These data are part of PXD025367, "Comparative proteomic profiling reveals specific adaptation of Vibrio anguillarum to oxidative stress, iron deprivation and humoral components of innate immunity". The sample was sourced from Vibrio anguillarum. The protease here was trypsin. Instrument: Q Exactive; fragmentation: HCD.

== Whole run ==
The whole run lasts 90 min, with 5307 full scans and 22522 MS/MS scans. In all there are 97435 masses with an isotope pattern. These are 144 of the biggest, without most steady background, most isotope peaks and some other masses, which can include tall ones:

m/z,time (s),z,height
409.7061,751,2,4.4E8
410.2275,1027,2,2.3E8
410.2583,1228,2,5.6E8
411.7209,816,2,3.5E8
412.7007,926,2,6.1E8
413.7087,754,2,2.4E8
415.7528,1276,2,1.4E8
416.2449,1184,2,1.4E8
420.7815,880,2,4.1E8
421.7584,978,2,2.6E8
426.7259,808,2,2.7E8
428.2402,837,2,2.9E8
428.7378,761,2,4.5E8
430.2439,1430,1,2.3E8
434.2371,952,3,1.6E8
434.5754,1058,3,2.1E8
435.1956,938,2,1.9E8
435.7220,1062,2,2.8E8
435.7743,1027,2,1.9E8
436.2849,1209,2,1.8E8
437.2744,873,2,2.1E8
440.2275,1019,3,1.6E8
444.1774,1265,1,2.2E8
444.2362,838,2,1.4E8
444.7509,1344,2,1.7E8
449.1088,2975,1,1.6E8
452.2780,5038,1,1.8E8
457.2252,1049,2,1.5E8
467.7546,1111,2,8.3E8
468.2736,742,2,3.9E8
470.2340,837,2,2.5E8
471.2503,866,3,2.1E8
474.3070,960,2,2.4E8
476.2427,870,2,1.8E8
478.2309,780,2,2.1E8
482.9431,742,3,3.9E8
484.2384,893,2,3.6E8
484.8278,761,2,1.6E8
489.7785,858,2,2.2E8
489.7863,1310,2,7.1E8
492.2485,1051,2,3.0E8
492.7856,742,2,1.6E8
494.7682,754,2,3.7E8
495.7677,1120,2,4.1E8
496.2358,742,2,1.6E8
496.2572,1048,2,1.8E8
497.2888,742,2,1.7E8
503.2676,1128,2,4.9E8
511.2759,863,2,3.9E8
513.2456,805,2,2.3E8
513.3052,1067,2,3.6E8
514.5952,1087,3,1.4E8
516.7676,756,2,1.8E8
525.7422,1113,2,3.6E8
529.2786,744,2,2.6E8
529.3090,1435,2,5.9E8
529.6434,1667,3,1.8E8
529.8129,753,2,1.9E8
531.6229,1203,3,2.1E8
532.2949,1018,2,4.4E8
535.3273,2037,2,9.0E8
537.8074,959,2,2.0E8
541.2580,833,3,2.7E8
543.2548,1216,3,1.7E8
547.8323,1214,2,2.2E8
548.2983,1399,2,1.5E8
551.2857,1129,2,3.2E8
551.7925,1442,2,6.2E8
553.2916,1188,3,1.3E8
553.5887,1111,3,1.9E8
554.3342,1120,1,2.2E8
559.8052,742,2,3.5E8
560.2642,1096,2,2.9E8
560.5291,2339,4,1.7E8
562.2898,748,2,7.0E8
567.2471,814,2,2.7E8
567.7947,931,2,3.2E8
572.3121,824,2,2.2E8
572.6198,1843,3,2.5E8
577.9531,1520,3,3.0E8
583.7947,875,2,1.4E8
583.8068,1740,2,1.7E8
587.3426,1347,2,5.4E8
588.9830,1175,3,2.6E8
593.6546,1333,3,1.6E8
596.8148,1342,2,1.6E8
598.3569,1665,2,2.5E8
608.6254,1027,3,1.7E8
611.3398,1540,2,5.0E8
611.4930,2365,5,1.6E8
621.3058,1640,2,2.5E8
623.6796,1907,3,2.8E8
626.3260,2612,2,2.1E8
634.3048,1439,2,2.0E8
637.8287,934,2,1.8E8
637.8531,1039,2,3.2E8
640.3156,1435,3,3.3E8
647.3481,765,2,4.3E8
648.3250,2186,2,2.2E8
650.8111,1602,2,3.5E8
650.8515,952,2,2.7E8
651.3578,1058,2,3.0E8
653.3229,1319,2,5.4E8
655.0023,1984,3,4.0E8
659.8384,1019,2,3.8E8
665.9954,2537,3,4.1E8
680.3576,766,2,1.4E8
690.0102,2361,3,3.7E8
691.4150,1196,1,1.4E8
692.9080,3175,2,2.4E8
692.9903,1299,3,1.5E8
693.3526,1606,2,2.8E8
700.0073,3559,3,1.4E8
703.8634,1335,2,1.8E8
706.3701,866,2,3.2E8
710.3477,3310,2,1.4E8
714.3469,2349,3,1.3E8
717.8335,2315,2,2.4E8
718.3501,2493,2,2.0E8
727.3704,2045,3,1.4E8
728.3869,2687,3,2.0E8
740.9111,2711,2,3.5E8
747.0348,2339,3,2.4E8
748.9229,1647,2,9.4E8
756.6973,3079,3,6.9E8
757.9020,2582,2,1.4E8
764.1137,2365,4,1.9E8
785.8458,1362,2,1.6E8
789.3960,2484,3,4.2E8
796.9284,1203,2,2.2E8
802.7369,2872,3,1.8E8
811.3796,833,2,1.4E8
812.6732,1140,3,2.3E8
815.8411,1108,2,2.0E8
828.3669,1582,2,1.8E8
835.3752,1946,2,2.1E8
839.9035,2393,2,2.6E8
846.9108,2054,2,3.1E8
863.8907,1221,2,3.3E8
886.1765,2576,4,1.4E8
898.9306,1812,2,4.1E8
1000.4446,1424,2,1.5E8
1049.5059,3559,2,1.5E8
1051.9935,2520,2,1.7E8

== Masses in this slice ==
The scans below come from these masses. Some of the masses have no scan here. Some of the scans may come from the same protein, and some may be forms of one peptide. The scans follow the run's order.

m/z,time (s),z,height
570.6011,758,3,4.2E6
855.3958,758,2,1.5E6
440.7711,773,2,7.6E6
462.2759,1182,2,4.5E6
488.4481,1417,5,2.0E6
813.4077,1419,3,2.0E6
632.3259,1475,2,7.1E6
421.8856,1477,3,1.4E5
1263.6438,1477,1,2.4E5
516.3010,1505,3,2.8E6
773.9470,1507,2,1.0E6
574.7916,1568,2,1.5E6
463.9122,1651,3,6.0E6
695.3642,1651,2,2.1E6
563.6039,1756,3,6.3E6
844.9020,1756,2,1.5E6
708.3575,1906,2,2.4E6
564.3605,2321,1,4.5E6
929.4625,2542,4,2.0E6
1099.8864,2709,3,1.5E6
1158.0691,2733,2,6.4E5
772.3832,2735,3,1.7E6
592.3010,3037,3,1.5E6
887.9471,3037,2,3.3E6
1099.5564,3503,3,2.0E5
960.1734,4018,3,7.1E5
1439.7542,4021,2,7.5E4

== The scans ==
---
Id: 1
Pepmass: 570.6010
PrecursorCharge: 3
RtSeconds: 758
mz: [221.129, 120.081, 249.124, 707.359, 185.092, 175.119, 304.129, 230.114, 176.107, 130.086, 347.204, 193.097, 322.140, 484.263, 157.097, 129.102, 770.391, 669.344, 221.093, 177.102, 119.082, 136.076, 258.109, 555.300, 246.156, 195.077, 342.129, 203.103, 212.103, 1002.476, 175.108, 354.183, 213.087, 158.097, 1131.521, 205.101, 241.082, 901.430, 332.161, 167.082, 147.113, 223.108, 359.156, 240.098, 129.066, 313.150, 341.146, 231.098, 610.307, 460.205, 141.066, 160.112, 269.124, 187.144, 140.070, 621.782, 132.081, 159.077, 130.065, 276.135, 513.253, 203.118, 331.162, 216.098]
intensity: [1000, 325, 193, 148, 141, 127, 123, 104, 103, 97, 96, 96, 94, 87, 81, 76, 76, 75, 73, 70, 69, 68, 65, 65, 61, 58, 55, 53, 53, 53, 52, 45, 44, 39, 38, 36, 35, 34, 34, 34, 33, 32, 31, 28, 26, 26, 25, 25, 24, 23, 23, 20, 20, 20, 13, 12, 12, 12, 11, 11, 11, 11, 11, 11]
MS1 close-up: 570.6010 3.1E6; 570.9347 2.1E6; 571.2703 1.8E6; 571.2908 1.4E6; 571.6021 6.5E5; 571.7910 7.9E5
Suggested sequence: TFTTQETMTNAHTAR [high]
Assigned peaks:
m/z 120.08: imm F
m/z 175.11: int. TT-CO
m/z 175.12: y(1)
m/z 185.09: int. TT-H2O
m/z 203.10: int. TT
m/z 212.10: int. TQ-H2O
m/z 213.09: int. ET-H2O
m/z 216.10: int. TN
m/z 221.13: a(2)
m/z 230.11: int. TQ
m/z 231.10: int. ET
m/z 240.10: int. QE-H2O
m/z 246.16: y(2)
m/z 249.12: b(2)
m/z 258.11: int. QE
m/z 313.15: int. TTQ-H2O
m/z 331.16: int. TTQ
m/z 332.16: b(3)-H2O
m/z 341.15: int. TQE-H2O
m/z 347.20: y(3)
m/z 359.16: int. TQE
m/z 460.21: int. TTQE
m/z 484.26: y(4)
m/z 555.30: y(5)
m/z 621.78: y(11)-NH3(2+)
m/z 669.34: y(6)
m/z 770.39: y(7)
m/z 901.43: y(8)
m/z 1002.48: y(9)
m/z 1131.52: y(10)
Probably co-isolated: GYTLPPHNSR, charge 2, m/z 571.29; its peaks: b(2) 221.09, b(3) 322.14, y(4) 513.25, y(5) 610.31, y(6) 707.36

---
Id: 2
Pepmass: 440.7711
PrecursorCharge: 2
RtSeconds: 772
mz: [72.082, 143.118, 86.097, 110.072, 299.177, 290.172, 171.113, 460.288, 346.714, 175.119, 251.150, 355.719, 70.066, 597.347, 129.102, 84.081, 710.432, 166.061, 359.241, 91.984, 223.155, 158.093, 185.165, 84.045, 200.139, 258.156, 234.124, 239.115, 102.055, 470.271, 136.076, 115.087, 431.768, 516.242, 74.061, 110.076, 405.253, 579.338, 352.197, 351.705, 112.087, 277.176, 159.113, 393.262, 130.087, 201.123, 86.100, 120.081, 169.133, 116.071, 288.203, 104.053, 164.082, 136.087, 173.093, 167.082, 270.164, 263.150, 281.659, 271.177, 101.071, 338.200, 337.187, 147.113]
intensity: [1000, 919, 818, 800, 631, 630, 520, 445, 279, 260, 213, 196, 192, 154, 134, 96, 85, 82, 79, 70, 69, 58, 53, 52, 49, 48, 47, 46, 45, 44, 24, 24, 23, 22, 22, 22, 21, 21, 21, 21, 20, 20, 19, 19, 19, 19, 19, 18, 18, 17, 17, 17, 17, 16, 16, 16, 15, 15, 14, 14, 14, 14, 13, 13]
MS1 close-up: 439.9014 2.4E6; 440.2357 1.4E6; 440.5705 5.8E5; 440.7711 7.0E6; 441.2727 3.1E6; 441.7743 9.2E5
Suggested sequence: AVLHTALR [fairly high]
Assigned peaks:
m/z 72.08: imm V
m/z 74.06: imm T
m/z 86.10: imm L/I
m/z 110.07: imm H
m/z 112.09: imm R-NH3
m/z 143.12: a(2)
m/z 158.09: y(1)-NH3
m/z 171.11: b(2)
m/z 173.09: int. TA
m/z 175.12: y(1)
m/z 223.16: int. LH-CO
m/z 239.12: int. HT
m/z 251.15: int. LH
m/z 271.18: y(2)-NH3
m/z 288.20: y(2)
m/z 290.17: y(5)-H2O(2+)
m/z 299.18: y(5)(2+)
m/z 346.71: y(6)-H2O(2+)
m/z 352.20: int. LHT
m/z 355.72: y(6)(2+)
m/z 359.24: y(3)
m/z 405.25: y(7)(2+)
m/z 431.77: p-H2O(2+)
m/z 460.29: y(4)
m/z 579.34: y(5)-H2O
m/z 597.35: y(5)
m/z 710.43: y(6)

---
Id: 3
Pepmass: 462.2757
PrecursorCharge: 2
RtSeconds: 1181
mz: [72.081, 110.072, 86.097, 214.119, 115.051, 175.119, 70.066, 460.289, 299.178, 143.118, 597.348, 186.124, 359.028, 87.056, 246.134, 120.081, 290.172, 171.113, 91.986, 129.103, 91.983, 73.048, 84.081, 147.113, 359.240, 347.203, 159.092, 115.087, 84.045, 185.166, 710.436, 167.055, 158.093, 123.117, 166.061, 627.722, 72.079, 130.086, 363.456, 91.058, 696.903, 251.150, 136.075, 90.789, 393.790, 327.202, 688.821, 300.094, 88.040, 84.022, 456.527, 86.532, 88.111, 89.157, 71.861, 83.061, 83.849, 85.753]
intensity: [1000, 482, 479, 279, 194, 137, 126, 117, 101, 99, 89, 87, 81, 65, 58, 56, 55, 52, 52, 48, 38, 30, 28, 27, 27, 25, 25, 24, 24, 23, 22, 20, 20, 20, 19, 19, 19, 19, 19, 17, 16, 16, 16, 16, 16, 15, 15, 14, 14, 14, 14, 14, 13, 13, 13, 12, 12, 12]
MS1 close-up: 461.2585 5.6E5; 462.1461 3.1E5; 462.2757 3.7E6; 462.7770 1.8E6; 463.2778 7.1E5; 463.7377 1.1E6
Compared with scan 2, this peptide measures about 43.01 Da heavier. Recurring here: scan 2's y(1), y(3), y(4), y(5), y(5)(2+) and y(6). Moved by the same mass: scan 2's b(2) to 214.12.
Suggested sequence: [+43.0058]-AVLHTALR [fairly high]
Assigned peaks:
m/z 72.08: imm V
m/z 86.10: imm L/I
m/z 87.06: a(1)
m/z 110.07: imm H
m/z 115.05: b(1)
m/z 158.09: y(1)-NH3
m/z 175.12: y(1)
m/z 186.12: a(2)
m/z 214.12: b(2)
m/z 251.15: int. LH
m/z 290.17: y(5)-H2O(2+)
m/z 299.18: y(5)(2+)
m/z 327.20: b(3)
m/z 347.20: y(6)-NH3(2+)
m/z 359.24: y(3)
m/z 460.29: y(4)
m/z 597.35: y(5)
m/z 710.44: y(6)

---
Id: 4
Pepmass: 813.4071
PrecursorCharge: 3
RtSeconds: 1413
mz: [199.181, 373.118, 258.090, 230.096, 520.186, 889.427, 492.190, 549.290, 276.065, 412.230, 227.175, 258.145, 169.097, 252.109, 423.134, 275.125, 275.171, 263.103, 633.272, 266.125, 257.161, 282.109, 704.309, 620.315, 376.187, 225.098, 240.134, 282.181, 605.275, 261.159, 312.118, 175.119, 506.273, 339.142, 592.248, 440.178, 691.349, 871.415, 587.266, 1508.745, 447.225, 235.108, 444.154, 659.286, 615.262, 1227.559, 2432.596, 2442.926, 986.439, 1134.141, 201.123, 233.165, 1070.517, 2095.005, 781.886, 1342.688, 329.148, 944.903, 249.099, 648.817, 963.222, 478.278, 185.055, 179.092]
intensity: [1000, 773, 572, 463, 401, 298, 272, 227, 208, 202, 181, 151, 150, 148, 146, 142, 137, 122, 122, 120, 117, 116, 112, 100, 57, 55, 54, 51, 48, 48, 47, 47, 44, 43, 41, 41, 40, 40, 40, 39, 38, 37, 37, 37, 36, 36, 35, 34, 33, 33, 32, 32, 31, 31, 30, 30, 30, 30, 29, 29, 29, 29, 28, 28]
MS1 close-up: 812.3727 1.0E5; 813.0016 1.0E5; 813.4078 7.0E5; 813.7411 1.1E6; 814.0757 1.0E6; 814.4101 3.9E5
Suggested sequence: LIPC[+57.0215]DFIAPALSHNPAGDHHQK [fairly high]
Assigned peaks:
m/z 199.18: a(2)
m/z 227.18: b(2)
m/z 240.13: int. APA
m/z 257.16: y(2)-H2O
m/z 258.15: y(2)-NH3
m/z 275.17: y(2)
m/z 282.18: int. IAP
m/z 339.14: int. SHN
m/z 373.12: int. PC[+57.0215]D
m/z 376.19: int. DFI
m/z 412.23: y(3)
m/z 423.13: int. C[+57.0215]DF
m/z 447.23: int. DFIA
m/z 506.27: int. PALSH
m/z 520.19: int. PC[+57.0215]DF
m/z 549.29: y(4)
m/z 605.28: y(11)-H2O(2+)
m/z 615.26: int. PAGDHH
m/z 620.32: int. PALSHN
m/z 633.27: int. PC[+57.0215]DFI
m/z 704.31: y(6)-NH3
m/z 871.42: y(8)-H2O
m/z 889.43: y(8)
m/z 986.44: y(9)-NH3
m/z 1227.56: y(11)
m/z 1508.75: y(14)

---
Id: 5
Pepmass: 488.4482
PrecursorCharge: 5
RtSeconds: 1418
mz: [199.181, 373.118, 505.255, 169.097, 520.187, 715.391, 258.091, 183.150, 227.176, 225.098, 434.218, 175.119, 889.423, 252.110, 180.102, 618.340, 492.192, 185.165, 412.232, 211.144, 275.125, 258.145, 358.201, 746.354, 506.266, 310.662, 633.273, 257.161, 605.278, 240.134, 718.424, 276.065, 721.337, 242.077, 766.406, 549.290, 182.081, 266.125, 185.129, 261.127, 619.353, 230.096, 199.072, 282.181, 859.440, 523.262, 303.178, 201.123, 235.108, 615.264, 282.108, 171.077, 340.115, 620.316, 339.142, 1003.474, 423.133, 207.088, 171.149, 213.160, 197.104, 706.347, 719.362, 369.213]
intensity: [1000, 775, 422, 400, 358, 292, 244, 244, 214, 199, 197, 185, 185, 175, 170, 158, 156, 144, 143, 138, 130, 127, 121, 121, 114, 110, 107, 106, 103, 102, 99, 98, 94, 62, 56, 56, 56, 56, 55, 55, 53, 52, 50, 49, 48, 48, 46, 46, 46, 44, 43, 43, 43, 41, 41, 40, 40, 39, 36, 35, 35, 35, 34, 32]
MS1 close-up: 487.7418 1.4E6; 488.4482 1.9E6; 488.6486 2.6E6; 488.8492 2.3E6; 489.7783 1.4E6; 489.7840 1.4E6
The same neutral mass as scan 4, in a different charge state and at about the same time. The peaks in common include that scan's b(2), y(3), y(4) and y(8).
Suggested sequence: LIPC[+57.0215]DFIAPALSHNPAGDHHQK [fairly high]
Assigned peaks:
m/z 199.18: a(2)
m/z 227.18: b(2)
m/z 240.13: int. APA
m/z 257.16: y(2)-H2O
m/z 258.15: y(2)-NH3
m/z 282.18: int. IAP
m/z 339.14: int. SHN
m/z 369.21: int. PALS
m/z 373.12: int. PC[+57.0215]D
m/z 412.23: y(3)
m/z 423.13: int. C[+57.0215]DF
m/z 520.19: int. PC[+57.0215]DF
m/z 549.29: y(4)
m/z 605.28: y(11)-H2O(2+)
m/z 615.26: int. PAGDHH
m/z 620.32: int. PALSHN
m/z 633.27: int. PC[+57.0215]DFI
m/z 706.35: y(13)(2+)
m/z 721.34: y(6)
m/z 746.35: b(6)
m/z 859.44: b(7)
m/z 889.42: y(8)
m/z 1003.47: y(9)

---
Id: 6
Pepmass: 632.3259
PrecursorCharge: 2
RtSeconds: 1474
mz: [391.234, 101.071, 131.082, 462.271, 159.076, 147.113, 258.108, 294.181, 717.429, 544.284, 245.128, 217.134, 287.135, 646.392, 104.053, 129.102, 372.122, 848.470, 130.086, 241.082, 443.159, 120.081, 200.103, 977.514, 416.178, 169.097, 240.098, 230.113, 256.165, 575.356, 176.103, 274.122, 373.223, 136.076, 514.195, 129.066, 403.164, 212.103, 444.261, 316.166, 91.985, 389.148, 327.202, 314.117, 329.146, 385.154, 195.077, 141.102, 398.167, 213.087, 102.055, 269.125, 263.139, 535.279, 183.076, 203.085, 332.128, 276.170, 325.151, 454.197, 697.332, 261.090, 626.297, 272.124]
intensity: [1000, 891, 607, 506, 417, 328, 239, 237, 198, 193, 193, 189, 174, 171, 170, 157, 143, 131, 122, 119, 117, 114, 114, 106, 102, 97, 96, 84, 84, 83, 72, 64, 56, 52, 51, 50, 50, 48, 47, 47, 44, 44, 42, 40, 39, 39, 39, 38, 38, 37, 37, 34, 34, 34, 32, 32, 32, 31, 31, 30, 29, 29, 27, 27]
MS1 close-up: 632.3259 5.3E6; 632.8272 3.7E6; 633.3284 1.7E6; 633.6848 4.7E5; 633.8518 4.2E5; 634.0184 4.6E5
Suggested sequence: SAQEMAAIAPFK [high]
Assigned peaks:
m/z 101.07: imm Q
m/z 102.06: imm E
m/z 104.05: imm M
m/z 120.08: imm F
m/z 129.10: y(1)-H2O
m/z 130.09: y(1)-NH3
m/z 131.08: a(2)
m/z 141.10: int. AP-CO
m/z 147.11: y(1)
m/z 159.08: b(2)
m/z 169.10: int. AP
m/z 200.10: int. AQ
m/z 203.09: int. MA
m/z 217.13: int. PF-CO
m/z 230.11: int. QE-CO
m/z 240.10: int. QE-H2O
m/z 245.13: int. PF
m/z 256.17: int. AAI
m/z 258.11: int. QE
m/z 261.09: int. EM
m/z 269.13: b(3)-H2O
m/z 274.12: int. MAA
m/z 276.17: y(2)-H2O
m/z 287.14: b(3)
m/z 294.18: y(2)
m/z 314.12: int. EMA-H2O
m/z 316.17: int. APF
m/z 327.20: int. AAIA
m/z 329.15: int. AQE
m/z 332.13: int. EMA
m/z 373.22: y(3)-H2O
m/z 389.15: int. QEM
m/z 391.23: y(3)
m/z 398.17: b(4)-H2O
m/z 403.16: int. EMAA
m/z 416.18: b(4)
m/z 444.26: y(4)-H2O
m/z 462.27: y(4)
m/z 544.28: y(10)-H2O(2+)
m/z 575.36: y(5)
m/z 646.39: y(6)
m/z 717.43: y(7)
m/z 848.47: y(8)
m/z 977.51: y(9)

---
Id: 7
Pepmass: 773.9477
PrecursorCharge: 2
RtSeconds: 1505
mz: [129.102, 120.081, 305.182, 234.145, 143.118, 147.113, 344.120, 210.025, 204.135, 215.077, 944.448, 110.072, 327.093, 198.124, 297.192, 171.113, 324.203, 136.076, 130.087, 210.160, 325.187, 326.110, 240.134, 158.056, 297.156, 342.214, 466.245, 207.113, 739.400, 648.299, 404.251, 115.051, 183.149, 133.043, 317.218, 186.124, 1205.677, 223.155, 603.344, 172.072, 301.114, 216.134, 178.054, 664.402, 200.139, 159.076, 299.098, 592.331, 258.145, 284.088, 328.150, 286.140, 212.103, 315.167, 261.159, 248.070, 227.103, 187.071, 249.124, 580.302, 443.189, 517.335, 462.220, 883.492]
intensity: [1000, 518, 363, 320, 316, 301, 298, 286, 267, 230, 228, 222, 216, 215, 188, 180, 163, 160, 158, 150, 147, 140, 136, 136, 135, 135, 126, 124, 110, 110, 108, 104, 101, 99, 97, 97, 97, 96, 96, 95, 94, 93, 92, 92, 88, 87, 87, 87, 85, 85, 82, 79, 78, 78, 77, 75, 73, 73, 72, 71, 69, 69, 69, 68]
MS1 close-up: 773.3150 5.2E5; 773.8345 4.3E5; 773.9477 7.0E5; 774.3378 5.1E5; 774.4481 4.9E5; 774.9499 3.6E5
Suggested sequence: KVNPETTLFLVASK [high]
Assigned peaks:
m/z 120.08: imm F
m/z 129.10: y(1)-H2O
m/z 130.09: y(1)-NH3
m/z 147.11: y(1)
m/z 210.16: b(2)-H2O
m/z 216.13: y(2)-H2O
m/z 234.15: y(2)
m/z 240.13: int. VAS-H2O
m/z 258.15: int. VAS
m/z 305.18: y(3)
m/z 324.20: b(3)-H2O
m/z 325.19: b(3)-NH3
m/z 328.15: int. PET
m/z 342.21: b(3)
m/z 404.25: y(4)
m/z 517.34: y(5)
m/z 603.34: y(11)(2+)
m/z 664.40: y(6)
m/z 883.49: b(8)
m/z 1205.68: y(11)

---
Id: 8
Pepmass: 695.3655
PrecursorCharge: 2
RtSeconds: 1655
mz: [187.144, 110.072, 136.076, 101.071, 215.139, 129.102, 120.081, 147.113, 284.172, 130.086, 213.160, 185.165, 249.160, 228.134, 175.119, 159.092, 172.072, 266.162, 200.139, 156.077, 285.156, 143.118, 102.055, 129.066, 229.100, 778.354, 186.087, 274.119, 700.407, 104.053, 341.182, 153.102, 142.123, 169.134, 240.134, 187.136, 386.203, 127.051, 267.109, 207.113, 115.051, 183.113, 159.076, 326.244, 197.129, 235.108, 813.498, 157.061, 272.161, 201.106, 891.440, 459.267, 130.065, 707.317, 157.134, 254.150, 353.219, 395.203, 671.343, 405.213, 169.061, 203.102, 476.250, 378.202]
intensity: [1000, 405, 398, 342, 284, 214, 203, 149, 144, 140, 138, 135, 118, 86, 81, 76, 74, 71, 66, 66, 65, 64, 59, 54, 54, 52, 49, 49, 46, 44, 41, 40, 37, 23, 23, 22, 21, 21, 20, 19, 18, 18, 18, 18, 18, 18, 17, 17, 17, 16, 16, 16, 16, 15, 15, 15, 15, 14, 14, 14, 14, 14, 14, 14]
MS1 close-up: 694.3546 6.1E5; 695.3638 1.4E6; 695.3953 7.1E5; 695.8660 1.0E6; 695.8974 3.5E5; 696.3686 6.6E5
Suggested sequence: TLGNLIAMYEHK [high]
Assigned peaks:
m/z 102.06: imm E
m/z 104.05: imm M
m/z 110.07: imm H
m/z 129.10: y(1)-H2O
m/z 130.09: y(1)-NH3
m/z 136.08: imm Y
m/z 147.11: y(1)
m/z 172.07: int. GN
m/z 187.14: a(2)
m/z 197.13: b(2)-H2O
m/z 200.14: int. NL-CO
m/z 215.14: b(2)
m/z 228.13: int. NL
m/z 254.15: b(3)-H2O
m/z 266.16: y(2)-H2O
m/z 267.11: int. EH
m/z 272.16: b(3)
m/z 284.17: y(2)
m/z 285.16: int. LGN
m/z 386.20: b(4)
m/z 395.20: y(3)-H2O
m/z 707.32: y(5)
m/z 778.35: y(6)
m/z 891.44: y(7)

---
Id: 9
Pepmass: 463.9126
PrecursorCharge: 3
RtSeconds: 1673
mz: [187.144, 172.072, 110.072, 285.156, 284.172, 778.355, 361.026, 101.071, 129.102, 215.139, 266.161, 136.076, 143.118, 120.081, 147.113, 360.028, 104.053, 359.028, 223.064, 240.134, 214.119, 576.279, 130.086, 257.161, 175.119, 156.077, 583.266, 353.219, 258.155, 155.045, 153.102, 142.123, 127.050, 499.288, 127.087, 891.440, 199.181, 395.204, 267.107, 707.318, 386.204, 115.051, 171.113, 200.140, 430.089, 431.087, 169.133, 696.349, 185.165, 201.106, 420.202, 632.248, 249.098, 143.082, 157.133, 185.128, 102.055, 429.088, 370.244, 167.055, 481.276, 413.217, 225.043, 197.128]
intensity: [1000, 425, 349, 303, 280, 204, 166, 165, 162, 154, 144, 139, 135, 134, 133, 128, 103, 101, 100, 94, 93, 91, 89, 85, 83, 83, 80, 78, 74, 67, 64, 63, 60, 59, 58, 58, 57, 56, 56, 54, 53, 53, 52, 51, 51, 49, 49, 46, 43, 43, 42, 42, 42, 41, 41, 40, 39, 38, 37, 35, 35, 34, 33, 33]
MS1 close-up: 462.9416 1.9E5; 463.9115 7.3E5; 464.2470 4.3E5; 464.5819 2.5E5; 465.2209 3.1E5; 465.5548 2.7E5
The same neutral mass as scan 8, at another charge and at about the same time. Shared peaks include that scan's b(2), b(4), y(1), y(2), y(5), y(6) and y(7).
Suggested sequence: TLGNLIAMYEHK [high]
Assigned peaks:
m/z 102.06: imm E
m/z 104.05: imm M
m/z 110.07: imm H
m/z 129.10: y(1)-H2O
m/z 130.09: y(1)-NH3
m/z 136.08: imm Y
m/z 143.12: int. LG-CO
m/z 147.11: y(1)
m/z 157.13: int. IA-CO
m/z 171.11: int. LG
m/z 172.07: int. GN
m/z 185.13: int. IA
m/z 187.14: a(2)
m/z 197.13: b(2)-H2O
m/z 215.14: b(2)
m/z 249.10: int. EH-H2O
m/z 266.16: y(2)-H2O
m/z 267.11: int. EH
m/z 284.17: y(2)
m/z 285.16: int. LGN
m/z 386.20: b(4)
m/z 395.20: y(3)-H2O
m/z 413.22: y(3)
m/z 481.28: b(5)-H2O
m/z 499.29: b(5)
m/z 576.28: y(4)
m/z 707.32: y(5)
m/z 778.36: y(6)
m/z 891.44: y(7)

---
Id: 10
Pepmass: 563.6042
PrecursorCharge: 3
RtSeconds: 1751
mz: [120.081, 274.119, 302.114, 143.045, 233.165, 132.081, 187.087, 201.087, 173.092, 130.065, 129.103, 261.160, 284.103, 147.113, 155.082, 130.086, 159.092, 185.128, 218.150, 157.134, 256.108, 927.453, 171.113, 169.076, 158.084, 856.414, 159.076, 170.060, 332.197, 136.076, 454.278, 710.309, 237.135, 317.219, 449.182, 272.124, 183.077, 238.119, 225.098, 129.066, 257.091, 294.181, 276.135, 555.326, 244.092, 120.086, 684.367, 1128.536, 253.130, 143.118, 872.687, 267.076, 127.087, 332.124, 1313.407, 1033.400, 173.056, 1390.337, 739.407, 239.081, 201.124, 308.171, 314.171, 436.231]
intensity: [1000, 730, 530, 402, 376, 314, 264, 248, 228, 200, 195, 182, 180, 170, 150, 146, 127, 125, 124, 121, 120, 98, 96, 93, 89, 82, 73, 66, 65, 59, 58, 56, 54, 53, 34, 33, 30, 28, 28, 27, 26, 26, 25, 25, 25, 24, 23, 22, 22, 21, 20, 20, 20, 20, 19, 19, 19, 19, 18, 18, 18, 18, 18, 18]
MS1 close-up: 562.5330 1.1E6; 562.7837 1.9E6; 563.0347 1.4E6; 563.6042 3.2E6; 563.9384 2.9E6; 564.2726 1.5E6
Suggested sequence: DWFLAEAGDETHVAK [high]
Assigned peaks:
m/z 120.08: imm F
m/z 129.07: int. AG
m/z 129.10: y(1)-H2O
m/z 130.09: y(1)-NH3
m/z 143.12: int. VA-CO
m/z 147.11: y(1)
m/z 157.13: int. LA-CO
m/z 159.09: imm W
m/z 171.11: int. VA
m/z 173.06: int. GD
m/z 173.09: int. AE-CO
m/z 183.08: int. AE-H2O
m/z 185.13: int. LA
m/z 201.09: int. AE
m/z 201.12: y(2)-NH3
m/z 218.15: y(2)
m/z 233.17: int. FL-CO
m/z 237.14: int. HV
m/z 244.09: int. AGD
m/z 261.16: int. FL
m/z 272.12: int. AEA
m/z 274.12: a(2)
m/z 284.10: b(2)-H2O
m/z 302.11: b(2)
m/z 308.17: int. HVA
m/z 314.17: int. LAE
m/z 317.22: y(3)
m/z 332.20: int. FLA
m/z 449.18: b(3)
m/z 454.28: y(4)
m/z 555.33: y(5)
m/z 684.37: y(6)
m/z 856.41: y(8)
m/z 927.45: y(9)

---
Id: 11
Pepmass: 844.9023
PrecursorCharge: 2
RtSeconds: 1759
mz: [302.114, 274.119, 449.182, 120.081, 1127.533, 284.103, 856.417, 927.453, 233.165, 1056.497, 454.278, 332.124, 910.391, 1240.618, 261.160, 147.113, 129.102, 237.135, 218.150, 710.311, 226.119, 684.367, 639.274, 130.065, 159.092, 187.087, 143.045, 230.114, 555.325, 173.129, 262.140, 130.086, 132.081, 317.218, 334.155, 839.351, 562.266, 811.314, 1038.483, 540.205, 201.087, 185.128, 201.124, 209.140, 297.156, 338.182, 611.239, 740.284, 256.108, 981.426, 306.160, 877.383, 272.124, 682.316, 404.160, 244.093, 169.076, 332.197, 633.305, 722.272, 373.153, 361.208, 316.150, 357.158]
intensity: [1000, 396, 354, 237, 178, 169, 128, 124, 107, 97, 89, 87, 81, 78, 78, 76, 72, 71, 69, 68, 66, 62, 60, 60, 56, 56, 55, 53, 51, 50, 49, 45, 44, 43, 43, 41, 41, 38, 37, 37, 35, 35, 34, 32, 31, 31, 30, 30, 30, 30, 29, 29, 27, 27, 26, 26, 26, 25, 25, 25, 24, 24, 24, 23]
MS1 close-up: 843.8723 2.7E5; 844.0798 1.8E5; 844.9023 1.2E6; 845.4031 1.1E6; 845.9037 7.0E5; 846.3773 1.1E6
The same neutral mass as scan 10, in a different charge state and at about the same time. Shared peaks include that scan's y(1), y(2), y(3), y(4), y(5), y(6), y(8) and y(9).
Suggested sequence: DWFLAEAGDETHVAK [high]
Assigned peaks:
m/z 120.08: imm F
m/z 129.10: y(1)-H2O
m/z 130.09: y(1)-NH3
m/z 147.11: y(1)
m/z 159.09: imm W
m/z 185.13: int. LA
m/z 201.09: int. AE
m/z 201.12: y(2)-NH3
m/z 209.14: int. HV-CO
m/z 218.15: y(2)
m/z 233.17: int. FL-CO
m/z 237.14: int. HV
m/z 244.09: int. AGD
m/z 261.16: int. FL
m/z 272.12: int. AEA
m/z 274.12: a(2)
m/z 284.10: b(2)-H2O
m/z 302.11: b(2)
m/z 306.16: int. WF-CO
m/z 317.22: y(3)
m/z 332.20: int. FLA
m/z 334.16: int. WF
m/z 338.18: int. THV
m/z 449.18: b(3)
m/z 454.28: y(4)
m/z 555.33: y(5)
m/z 562.27: b(4)
m/z 633.31: b(5)
m/z 684.37: y(6)
m/z 856.42: y(8)
m/z 927.45: y(9)
m/z 1038.48: y(10)-H2O
m/z 1056.50: y(10)
m/z 1127.53: y(11)
m/z 1240.62: y(12)

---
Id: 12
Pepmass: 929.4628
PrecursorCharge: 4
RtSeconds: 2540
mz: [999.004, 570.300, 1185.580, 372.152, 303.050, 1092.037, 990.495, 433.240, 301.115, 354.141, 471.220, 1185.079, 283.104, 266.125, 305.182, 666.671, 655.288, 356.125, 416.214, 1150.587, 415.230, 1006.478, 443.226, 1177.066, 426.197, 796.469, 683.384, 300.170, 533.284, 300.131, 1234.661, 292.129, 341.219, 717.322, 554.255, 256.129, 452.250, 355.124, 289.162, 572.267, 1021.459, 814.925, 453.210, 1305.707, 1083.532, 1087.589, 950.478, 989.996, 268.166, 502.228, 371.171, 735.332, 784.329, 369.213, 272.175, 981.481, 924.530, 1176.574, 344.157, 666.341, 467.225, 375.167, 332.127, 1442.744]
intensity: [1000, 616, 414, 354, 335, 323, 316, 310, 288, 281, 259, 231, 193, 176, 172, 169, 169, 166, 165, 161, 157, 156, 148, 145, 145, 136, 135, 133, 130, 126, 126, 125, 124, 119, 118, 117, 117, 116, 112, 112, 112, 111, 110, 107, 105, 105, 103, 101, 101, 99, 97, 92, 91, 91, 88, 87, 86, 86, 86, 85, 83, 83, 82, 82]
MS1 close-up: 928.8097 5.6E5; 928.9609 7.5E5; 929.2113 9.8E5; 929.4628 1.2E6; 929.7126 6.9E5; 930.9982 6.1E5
Suggested sequence: N[+0.9840]GQAVTYQTGPIIWGEPGTNGQHAFYQLIHQGTK as its M+2 isotope [fairly high]
Assigned peaks:
m/z 256.13: int. TGP
m/z 266.13: int. QH
m/z 268.17: int. GPI
m/z 272.18: int. IW-CO
m/z 283.10: b(3)-H2O
m/z 292.13: int. YQ
m/z 300.13: int. NGQ
m/z 300.17: int. IW
m/z 301.12: b(3)
m/z 305.18: y(3)
m/z 344.16: a(4)
m/z 354.14: b(4)-H2O
m/z 355.12: b(4)-NH3
m/z 369.21: int. TGPI
m/z 372.15: b(4)
m/z 415.23: y(4)-H2O
m/z 416.21: y(4)-NH3
m/z 433.24: y(4)
m/z 443.23: a(5)
m/z 453.21: b(5)-H2O
m/z 471.22: b(5)
m/z 554.26: b(6)-H2O
m/z 570.30: y(5)
m/z 572.27: b(6)
m/z 666.34: y(18)(3+)
m/z 666.67: y(18)(3+) M+1
m/z 683.38: y(6)
m/z 717.32: b(7)-H2O
m/z 735.33: b(7)
m/z 796.47: y(7)
m/z 924.53: y(8)
m/z 950.48: y(17)(2+)
m/z 990.00: y(18)-H2O(2+)
m/z 990.50: y(18)-NH3(2+)
m/z 999.00: y(18)(2+)
m/z 1021.46: b(10)
m/z 1083.53: y(20)-NH3(2+)
m/z 1087.59: y(9)
m/z 1092.04: y(20)(2+)
m/z 1185.08: y(21)(2+)
m/z 1185.58: y(21)(2+) M+1
m/z 1234.66: y(10)
m/z 1305.71: y(11)
m/z 1442.74: y(12)

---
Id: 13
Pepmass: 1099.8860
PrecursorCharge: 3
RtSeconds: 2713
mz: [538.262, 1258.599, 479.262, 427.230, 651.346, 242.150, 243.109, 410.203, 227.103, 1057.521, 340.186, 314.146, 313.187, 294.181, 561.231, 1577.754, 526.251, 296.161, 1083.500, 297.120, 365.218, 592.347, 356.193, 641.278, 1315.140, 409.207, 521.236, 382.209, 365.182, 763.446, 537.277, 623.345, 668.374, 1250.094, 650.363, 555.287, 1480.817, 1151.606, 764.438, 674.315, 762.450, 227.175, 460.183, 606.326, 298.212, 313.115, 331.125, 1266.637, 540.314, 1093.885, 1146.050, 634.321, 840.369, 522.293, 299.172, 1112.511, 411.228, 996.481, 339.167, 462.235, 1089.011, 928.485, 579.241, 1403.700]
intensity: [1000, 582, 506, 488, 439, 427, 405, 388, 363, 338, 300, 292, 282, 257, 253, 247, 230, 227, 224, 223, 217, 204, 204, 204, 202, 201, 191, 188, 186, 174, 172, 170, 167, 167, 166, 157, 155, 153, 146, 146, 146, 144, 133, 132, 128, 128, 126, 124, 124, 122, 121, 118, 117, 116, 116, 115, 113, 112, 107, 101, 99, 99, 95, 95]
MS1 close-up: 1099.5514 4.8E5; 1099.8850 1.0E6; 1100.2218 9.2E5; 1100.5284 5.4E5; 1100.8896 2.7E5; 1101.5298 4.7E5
Suggested sequence: QLANQILPELADDAQVSSHDSSTNGLINAFK as its M+1 isotope [high]
Assigned peaks:
m/z 227.10: int. PE
m/z 227.18: int. IL
m/z 242.15: b(2)
m/z 243.11: int. NQ
m/z 294.18: y(2)
m/z 296.16: b(3)-NH3
m/z 299.17: int. LAN
m/z 313.19: b(3)
m/z 314.15: int. ANQ
m/z 340.19: int. LPE
m/z 356.19: int. NQI
m/z 365.22: y(3)
m/z 410.20: b(4)-NH3
m/z 427.23: b(4)
m/z 462.24: y(4)-NH3
m/z 479.26: y(4)
m/z 526.25: int. PELAD
m/z 537.28: b(5)-H2O
m/z 538.26: b(5)-NH3
m/z 555.29: b(5)
m/z 592.35: y(5)
m/z 641.28: int. PELADD
m/z 650.36: b(6)-H2O
m/z 651.35: b(6)-NH3
m/z 668.37: b(6)
m/z 762.45: y(7)
m/z 763.45: b(7)-H2O
m/z 1089.01: y(21)(2+)
m/z 1093.89: p-NH3(3+)
m/z 1151.61: y(11)
m/z 1250.09: y(24)-NH3(2+)
m/z 1258.60: y(24)(2+)
m/z 1266.64: y(12)
m/z 1315.14: y(25)(2+)
m/z 1403.70: y(13)
m/z 1577.75: y(15)

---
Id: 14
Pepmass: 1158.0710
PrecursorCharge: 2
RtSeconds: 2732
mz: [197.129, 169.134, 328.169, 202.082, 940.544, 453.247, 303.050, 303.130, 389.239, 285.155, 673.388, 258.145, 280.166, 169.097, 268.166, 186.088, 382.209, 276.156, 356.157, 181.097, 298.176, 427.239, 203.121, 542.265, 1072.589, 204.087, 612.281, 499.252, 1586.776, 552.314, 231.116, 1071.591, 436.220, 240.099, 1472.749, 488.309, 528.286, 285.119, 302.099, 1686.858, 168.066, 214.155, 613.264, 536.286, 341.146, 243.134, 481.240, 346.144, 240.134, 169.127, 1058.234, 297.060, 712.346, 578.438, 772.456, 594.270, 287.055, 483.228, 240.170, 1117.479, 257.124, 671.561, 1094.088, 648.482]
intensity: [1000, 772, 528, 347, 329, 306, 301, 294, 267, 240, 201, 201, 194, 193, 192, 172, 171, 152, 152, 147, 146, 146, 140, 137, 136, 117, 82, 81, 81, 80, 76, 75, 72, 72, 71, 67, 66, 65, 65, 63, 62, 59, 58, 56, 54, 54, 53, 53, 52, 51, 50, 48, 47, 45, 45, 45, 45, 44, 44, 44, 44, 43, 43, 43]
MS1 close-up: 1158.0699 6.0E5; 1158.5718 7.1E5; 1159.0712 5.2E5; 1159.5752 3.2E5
Suggested sequence: SNTPVMVDGEDVMPAVNAVLEK [high]
Assigned peaks:
m/z 202.08: b(2)
m/z 258.15: y(2)-H2O
m/z 268.17: int. PAV
m/z 276.16: y(2)
m/z 280.17: int. TPV-H2O
m/z 285.12: b(3)-H2O
m/z 285.16: int. AVN
m/z 298.18: int. TPV
m/z 302.10: int. DGE
m/z 303.13: b(3)
m/z 328.17: int. PVM
m/z 346.14: int. MVD
m/z 382.21: int. PAVN
m/z 389.24: y(3)
m/z 427.24: int. PVMV
m/z 453.25: int. PAVNA
m/z 481.24: b(5)-H2O
m/z 488.31: y(4)
m/z 499.25: b(5)
m/z 542.27: int. PVMVD
m/z 552.31: int. PAVNAV
m/z 612.28: b(6)-H2O
m/z 613.26: b(6)-NH3
m/z 673.39: y(6)
m/z 772.46: y(7)
m/z 940.54: y(9)
m/z 1071.59: y(10)
m/z 1586.78: y(15)

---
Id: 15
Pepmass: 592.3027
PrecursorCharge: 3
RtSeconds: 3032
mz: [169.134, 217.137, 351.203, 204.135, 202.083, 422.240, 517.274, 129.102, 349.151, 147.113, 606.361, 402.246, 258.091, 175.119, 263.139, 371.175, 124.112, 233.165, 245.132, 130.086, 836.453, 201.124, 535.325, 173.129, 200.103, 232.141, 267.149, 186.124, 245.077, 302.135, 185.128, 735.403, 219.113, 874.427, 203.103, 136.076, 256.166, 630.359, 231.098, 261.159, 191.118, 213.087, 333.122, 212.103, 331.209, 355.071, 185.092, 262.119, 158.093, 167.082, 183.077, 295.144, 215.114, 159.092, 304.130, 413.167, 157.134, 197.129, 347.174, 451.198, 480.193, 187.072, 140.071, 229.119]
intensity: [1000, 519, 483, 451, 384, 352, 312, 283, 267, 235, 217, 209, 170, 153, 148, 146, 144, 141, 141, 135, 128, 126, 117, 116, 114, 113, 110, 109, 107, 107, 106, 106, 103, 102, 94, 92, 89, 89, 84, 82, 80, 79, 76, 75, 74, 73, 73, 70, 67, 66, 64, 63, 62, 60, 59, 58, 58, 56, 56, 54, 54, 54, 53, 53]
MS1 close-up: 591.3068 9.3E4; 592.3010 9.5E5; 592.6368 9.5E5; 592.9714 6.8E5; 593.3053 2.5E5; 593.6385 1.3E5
Suggested sequence: LMSNFFAQTEALAFGK [high]
Assigned peaks:
m/z 129.10: y(1)-H2O
m/z 130.09: y(1)-NH3
m/z 147.11: y(1)
m/z 186.12: y(2)-H2O
m/z 204.14: y(2)
m/z 217.14: a(2)
m/z 245.13: b(2)
m/z 256.17: int. ALA
m/z 302.14: int. TEA
m/z 333.12: int. MSN
m/z 347.17: int. FAQ
m/z 349.15: int. SNF
m/z 351.20: y(3)
m/z 422.24: y(4)
m/z 480.19: int. MSNF
m/z 535.33: y(5)
m/z 606.36: y(6)
m/z 735.40: y(7)
m/z 836.45: y(8)

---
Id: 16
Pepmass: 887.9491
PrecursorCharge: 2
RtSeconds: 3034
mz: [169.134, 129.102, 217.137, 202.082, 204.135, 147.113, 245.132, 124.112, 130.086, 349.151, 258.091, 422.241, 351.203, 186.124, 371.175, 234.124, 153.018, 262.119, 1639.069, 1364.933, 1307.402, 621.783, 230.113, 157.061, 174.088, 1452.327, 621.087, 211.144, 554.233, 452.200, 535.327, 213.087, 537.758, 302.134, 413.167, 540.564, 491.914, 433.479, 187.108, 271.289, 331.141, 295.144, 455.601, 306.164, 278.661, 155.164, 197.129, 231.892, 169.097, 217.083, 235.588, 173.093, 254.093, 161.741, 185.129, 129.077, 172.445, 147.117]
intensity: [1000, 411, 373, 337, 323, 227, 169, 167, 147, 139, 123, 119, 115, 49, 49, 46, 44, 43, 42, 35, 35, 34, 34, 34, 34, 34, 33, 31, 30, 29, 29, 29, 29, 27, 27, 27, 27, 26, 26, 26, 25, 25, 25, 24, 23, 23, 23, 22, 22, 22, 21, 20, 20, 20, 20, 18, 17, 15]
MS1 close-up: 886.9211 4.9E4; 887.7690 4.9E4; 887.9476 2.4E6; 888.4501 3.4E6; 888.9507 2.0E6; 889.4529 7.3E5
Same neutral mass as scan 15, at another charge and at about the same time. The peaks in common include that scan's b(2), y(1), y(2), y(3), y(4) and y(5).
Suggested sequence: LMSNFFAQTEALAFGK [fairly high]
Assigned peaks:
m/z 129.10: y(1)-H2O
m/z 130.09: y(1)-NH3
m/z 147.11: y(1)
m/z 186.12: y(2)-H2O
m/z 187.11: y(2)-NH3
m/z 204.14: y(2)
m/z 217.14: a(2)
m/z 245.13: b(2)
m/z 302.13: int. TEA
m/z 331.14: int. SNF-H2O
m/z 349.15: int. SNF
m/z 351.20: y(3)
m/z 422.24: y(4)
m/z 535.33: y(5)

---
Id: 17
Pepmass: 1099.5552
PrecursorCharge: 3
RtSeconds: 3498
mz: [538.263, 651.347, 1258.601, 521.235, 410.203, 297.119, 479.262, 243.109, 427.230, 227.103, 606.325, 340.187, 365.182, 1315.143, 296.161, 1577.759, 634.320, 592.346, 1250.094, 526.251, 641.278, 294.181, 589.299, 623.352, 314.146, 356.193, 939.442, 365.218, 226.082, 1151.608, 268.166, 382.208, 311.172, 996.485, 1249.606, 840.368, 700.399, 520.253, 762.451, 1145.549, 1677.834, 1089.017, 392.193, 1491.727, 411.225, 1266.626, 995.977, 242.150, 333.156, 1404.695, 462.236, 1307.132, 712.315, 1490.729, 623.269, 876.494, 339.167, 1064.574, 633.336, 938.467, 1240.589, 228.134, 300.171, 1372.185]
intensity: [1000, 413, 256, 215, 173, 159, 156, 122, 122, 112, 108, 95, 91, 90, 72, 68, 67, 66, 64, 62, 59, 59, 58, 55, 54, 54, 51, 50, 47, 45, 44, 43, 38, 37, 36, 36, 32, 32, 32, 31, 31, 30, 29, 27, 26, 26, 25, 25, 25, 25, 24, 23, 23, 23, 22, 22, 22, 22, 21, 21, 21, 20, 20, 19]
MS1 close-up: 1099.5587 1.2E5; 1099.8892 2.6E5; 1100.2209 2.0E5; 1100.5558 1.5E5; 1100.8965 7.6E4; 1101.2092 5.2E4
Suggested sequence: QLANQILPELADDAQVSSHDSSTNGLINAFK [high]
Assigned peaks:
m/z 227.10: int. PE
m/z 228.13: int. QV
m/z 242.15: b(2)
m/z 243.11: int. NQ
m/z 294.18: y(2)
m/z 296.16: b(3)-NH3
m/z 314.15: int. ANQ
m/z 333.16: int. NAF
m/z 340.19: int. LPE
m/z 356.19: int. NQI
m/z 365.22: y(3)
m/z 410.20: b(4)-NH3
m/z 411.23: int. PELA
m/z 427.23: b(4)
m/z 462.24: y(4)-NH3
m/z 479.26: y(4)
m/z 526.25: int. PELAD
m/z 538.26: b(5)-NH3
m/z 592.35: y(5)
m/z 641.28: int. PELADD
m/z 651.35: b(6)-NH3
m/z 762.45: y(7)
m/z 876.49: y(8)
m/z 938.47: y(18)(2+)
m/z 995.98: y(19)(2+)
m/z 996.49: y(19)(2+) M+1
m/z 1064.57: y(10)
m/z 1089.02: y(21)(2+)
m/z 1145.55: y(22)(2+)
m/z 1151.61: y(11)
m/z 1249.61: y(12)-NH3
m/z 1250.09: y(24)-NH3(2+)
m/z 1258.60: y(24)(2+)
m/z 1266.63: y(12)
m/z 1315.14: y(25)(2+)
m/z 1404.70: b(13)-NH3
m/z 1490.73: y(14)
m/z 1491.73: y(14) M+1
m/z 1577.76: y(15)

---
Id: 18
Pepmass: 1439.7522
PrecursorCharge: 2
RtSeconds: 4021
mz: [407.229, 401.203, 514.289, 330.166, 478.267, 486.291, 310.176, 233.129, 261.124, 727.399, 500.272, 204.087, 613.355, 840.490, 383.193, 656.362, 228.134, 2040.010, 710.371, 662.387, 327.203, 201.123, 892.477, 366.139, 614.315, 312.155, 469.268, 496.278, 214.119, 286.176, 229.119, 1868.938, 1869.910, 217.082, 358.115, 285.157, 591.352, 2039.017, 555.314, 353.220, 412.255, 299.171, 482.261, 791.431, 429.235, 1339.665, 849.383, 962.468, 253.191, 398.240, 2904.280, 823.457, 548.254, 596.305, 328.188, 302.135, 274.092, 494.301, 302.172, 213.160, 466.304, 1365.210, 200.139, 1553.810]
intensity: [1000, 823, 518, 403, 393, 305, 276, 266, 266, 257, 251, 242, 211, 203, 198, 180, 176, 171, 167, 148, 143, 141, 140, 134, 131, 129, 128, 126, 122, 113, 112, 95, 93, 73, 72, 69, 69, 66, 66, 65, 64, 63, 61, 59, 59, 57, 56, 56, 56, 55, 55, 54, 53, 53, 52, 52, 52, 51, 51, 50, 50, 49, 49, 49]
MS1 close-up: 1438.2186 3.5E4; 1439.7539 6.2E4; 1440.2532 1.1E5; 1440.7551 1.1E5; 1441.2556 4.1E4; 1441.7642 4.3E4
Suggested sequence: AITDIVNIGIGGSDLGPYMVTEALAPYK [high]
Assigned peaks:
m/z 200.14: int. NI-CO
m/z 201.12: int. VT
m/z 213.16: int. IV
m/z 214.12: int. VN
m/z 217.08: int. TD
m/z 228.13: int. NI
m/z 229.12: int. DI
m/z 233.13: int. PY-CO
m/z 261.12: int. PY
m/z 285.16: int. NIG
m/z 286.18: b(3)
m/z 302.14: int. TEA
m/z 310.18: y(2)
m/z 312.16: int. ITD-H2O
m/z 327.20: int. IVN
m/z 328.19: int. DIV
m/z 330.17: int. ITD
m/z 353.22: int. ALAP
m/z 383.19: b(4)-H2O
m/z 398.24: int. NIGI
m/z 401.20: b(4)
m/z 407.23: y(3)
m/z 429.24: int. TDIV
m/z 478.27: y(4)
m/z 486.29: a(5)
m/z 496.28: b(5)-H2O
m/z 514.29: b(5)
m/z 591.35: y(5)
m/z 613.36: b(6)
m/z 662.39: y(6)
m/z 710.37: b(7)-NH3
m/z 727.40: b(7)
m/z 791.43: y(7)
m/z 823.46: b(8)-NH3
m/z 840.49: b(8)
m/z 892.48: y(8)
m/z 2039.02: y(20)

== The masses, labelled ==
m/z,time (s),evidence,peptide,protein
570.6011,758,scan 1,TFTTQETMTNAHTAR,pgi
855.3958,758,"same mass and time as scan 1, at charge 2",TFTTQETMTNAHTAR,pgi
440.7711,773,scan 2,AVLHTALR,pgi
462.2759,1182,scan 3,[+43.0058]-AVLHTALR,pgi
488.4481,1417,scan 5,LIPC[+57.0215]DFIAPALSHNPAGDHHQK,pgi
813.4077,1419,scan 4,LIPC[+57.0215]DFIAPALSHNPAGDHHQK,pgi
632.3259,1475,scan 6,SAQEMAAIAPFK,pgi
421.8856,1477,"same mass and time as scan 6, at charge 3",SAQEMAAIAPFK,pgi
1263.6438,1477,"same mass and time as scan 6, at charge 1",SAQEMAAIAPFK,pgi
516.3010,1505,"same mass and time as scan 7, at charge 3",KVNPETTLFLVASK,pgi
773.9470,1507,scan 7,KVNPETTLFLVASK,pgi
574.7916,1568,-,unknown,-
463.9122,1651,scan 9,TLGNLIAMYEHK,pgi
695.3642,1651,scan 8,TLGNLIAMYEHK,pgi
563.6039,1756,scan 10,DWFLAEAGDETHVAK,pgi
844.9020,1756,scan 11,DWFLAEAGDETHVAK,pgi
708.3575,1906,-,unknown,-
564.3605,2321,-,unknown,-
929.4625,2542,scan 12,N[+0.9840]GQAVTYQTGPIIWGEPGTNGQHAFYQLIHQGTK as its M+2 isotope,pgi
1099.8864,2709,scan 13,QLANQILPELADDAQVSSHDSSTNGLINAFK as its M+1 isotope,pgi
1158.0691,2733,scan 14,SNTPVMVDGEDVMPAVNAVLEK,pgi
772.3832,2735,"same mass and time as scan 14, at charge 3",SNTPVMVDGEDVMPAVNAVLEK,pgi
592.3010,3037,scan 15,LMSNFFAQTEALAFGK,pgi
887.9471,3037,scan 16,LMSNFFAQTEALAFGK,pgi
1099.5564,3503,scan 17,QLANQILPELADDAQVSSHDSSTNGLINAFK,pgi
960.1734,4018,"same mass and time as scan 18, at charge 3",AITDIVNIGIGGSDLGPYMVTEALAPYK,pgi
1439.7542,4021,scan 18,AITDIVNIGIGGSDLGPYMVTEALAPYK,pgi

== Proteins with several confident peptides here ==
- Scans 1, 2, 3, 4, 5, 6, 7, 8, 9, 10, 11, 12, 13, 14, 15, 16, 17 and 18: 12 peptides of Glucose-6-phosphate isomerase (pgi, A0AAW4B3J3). These scans cover residues 96-103, 106-127, 147-174, 196-239, 365-436, 451-462, 482-493 and 516-546 of its 550 residues.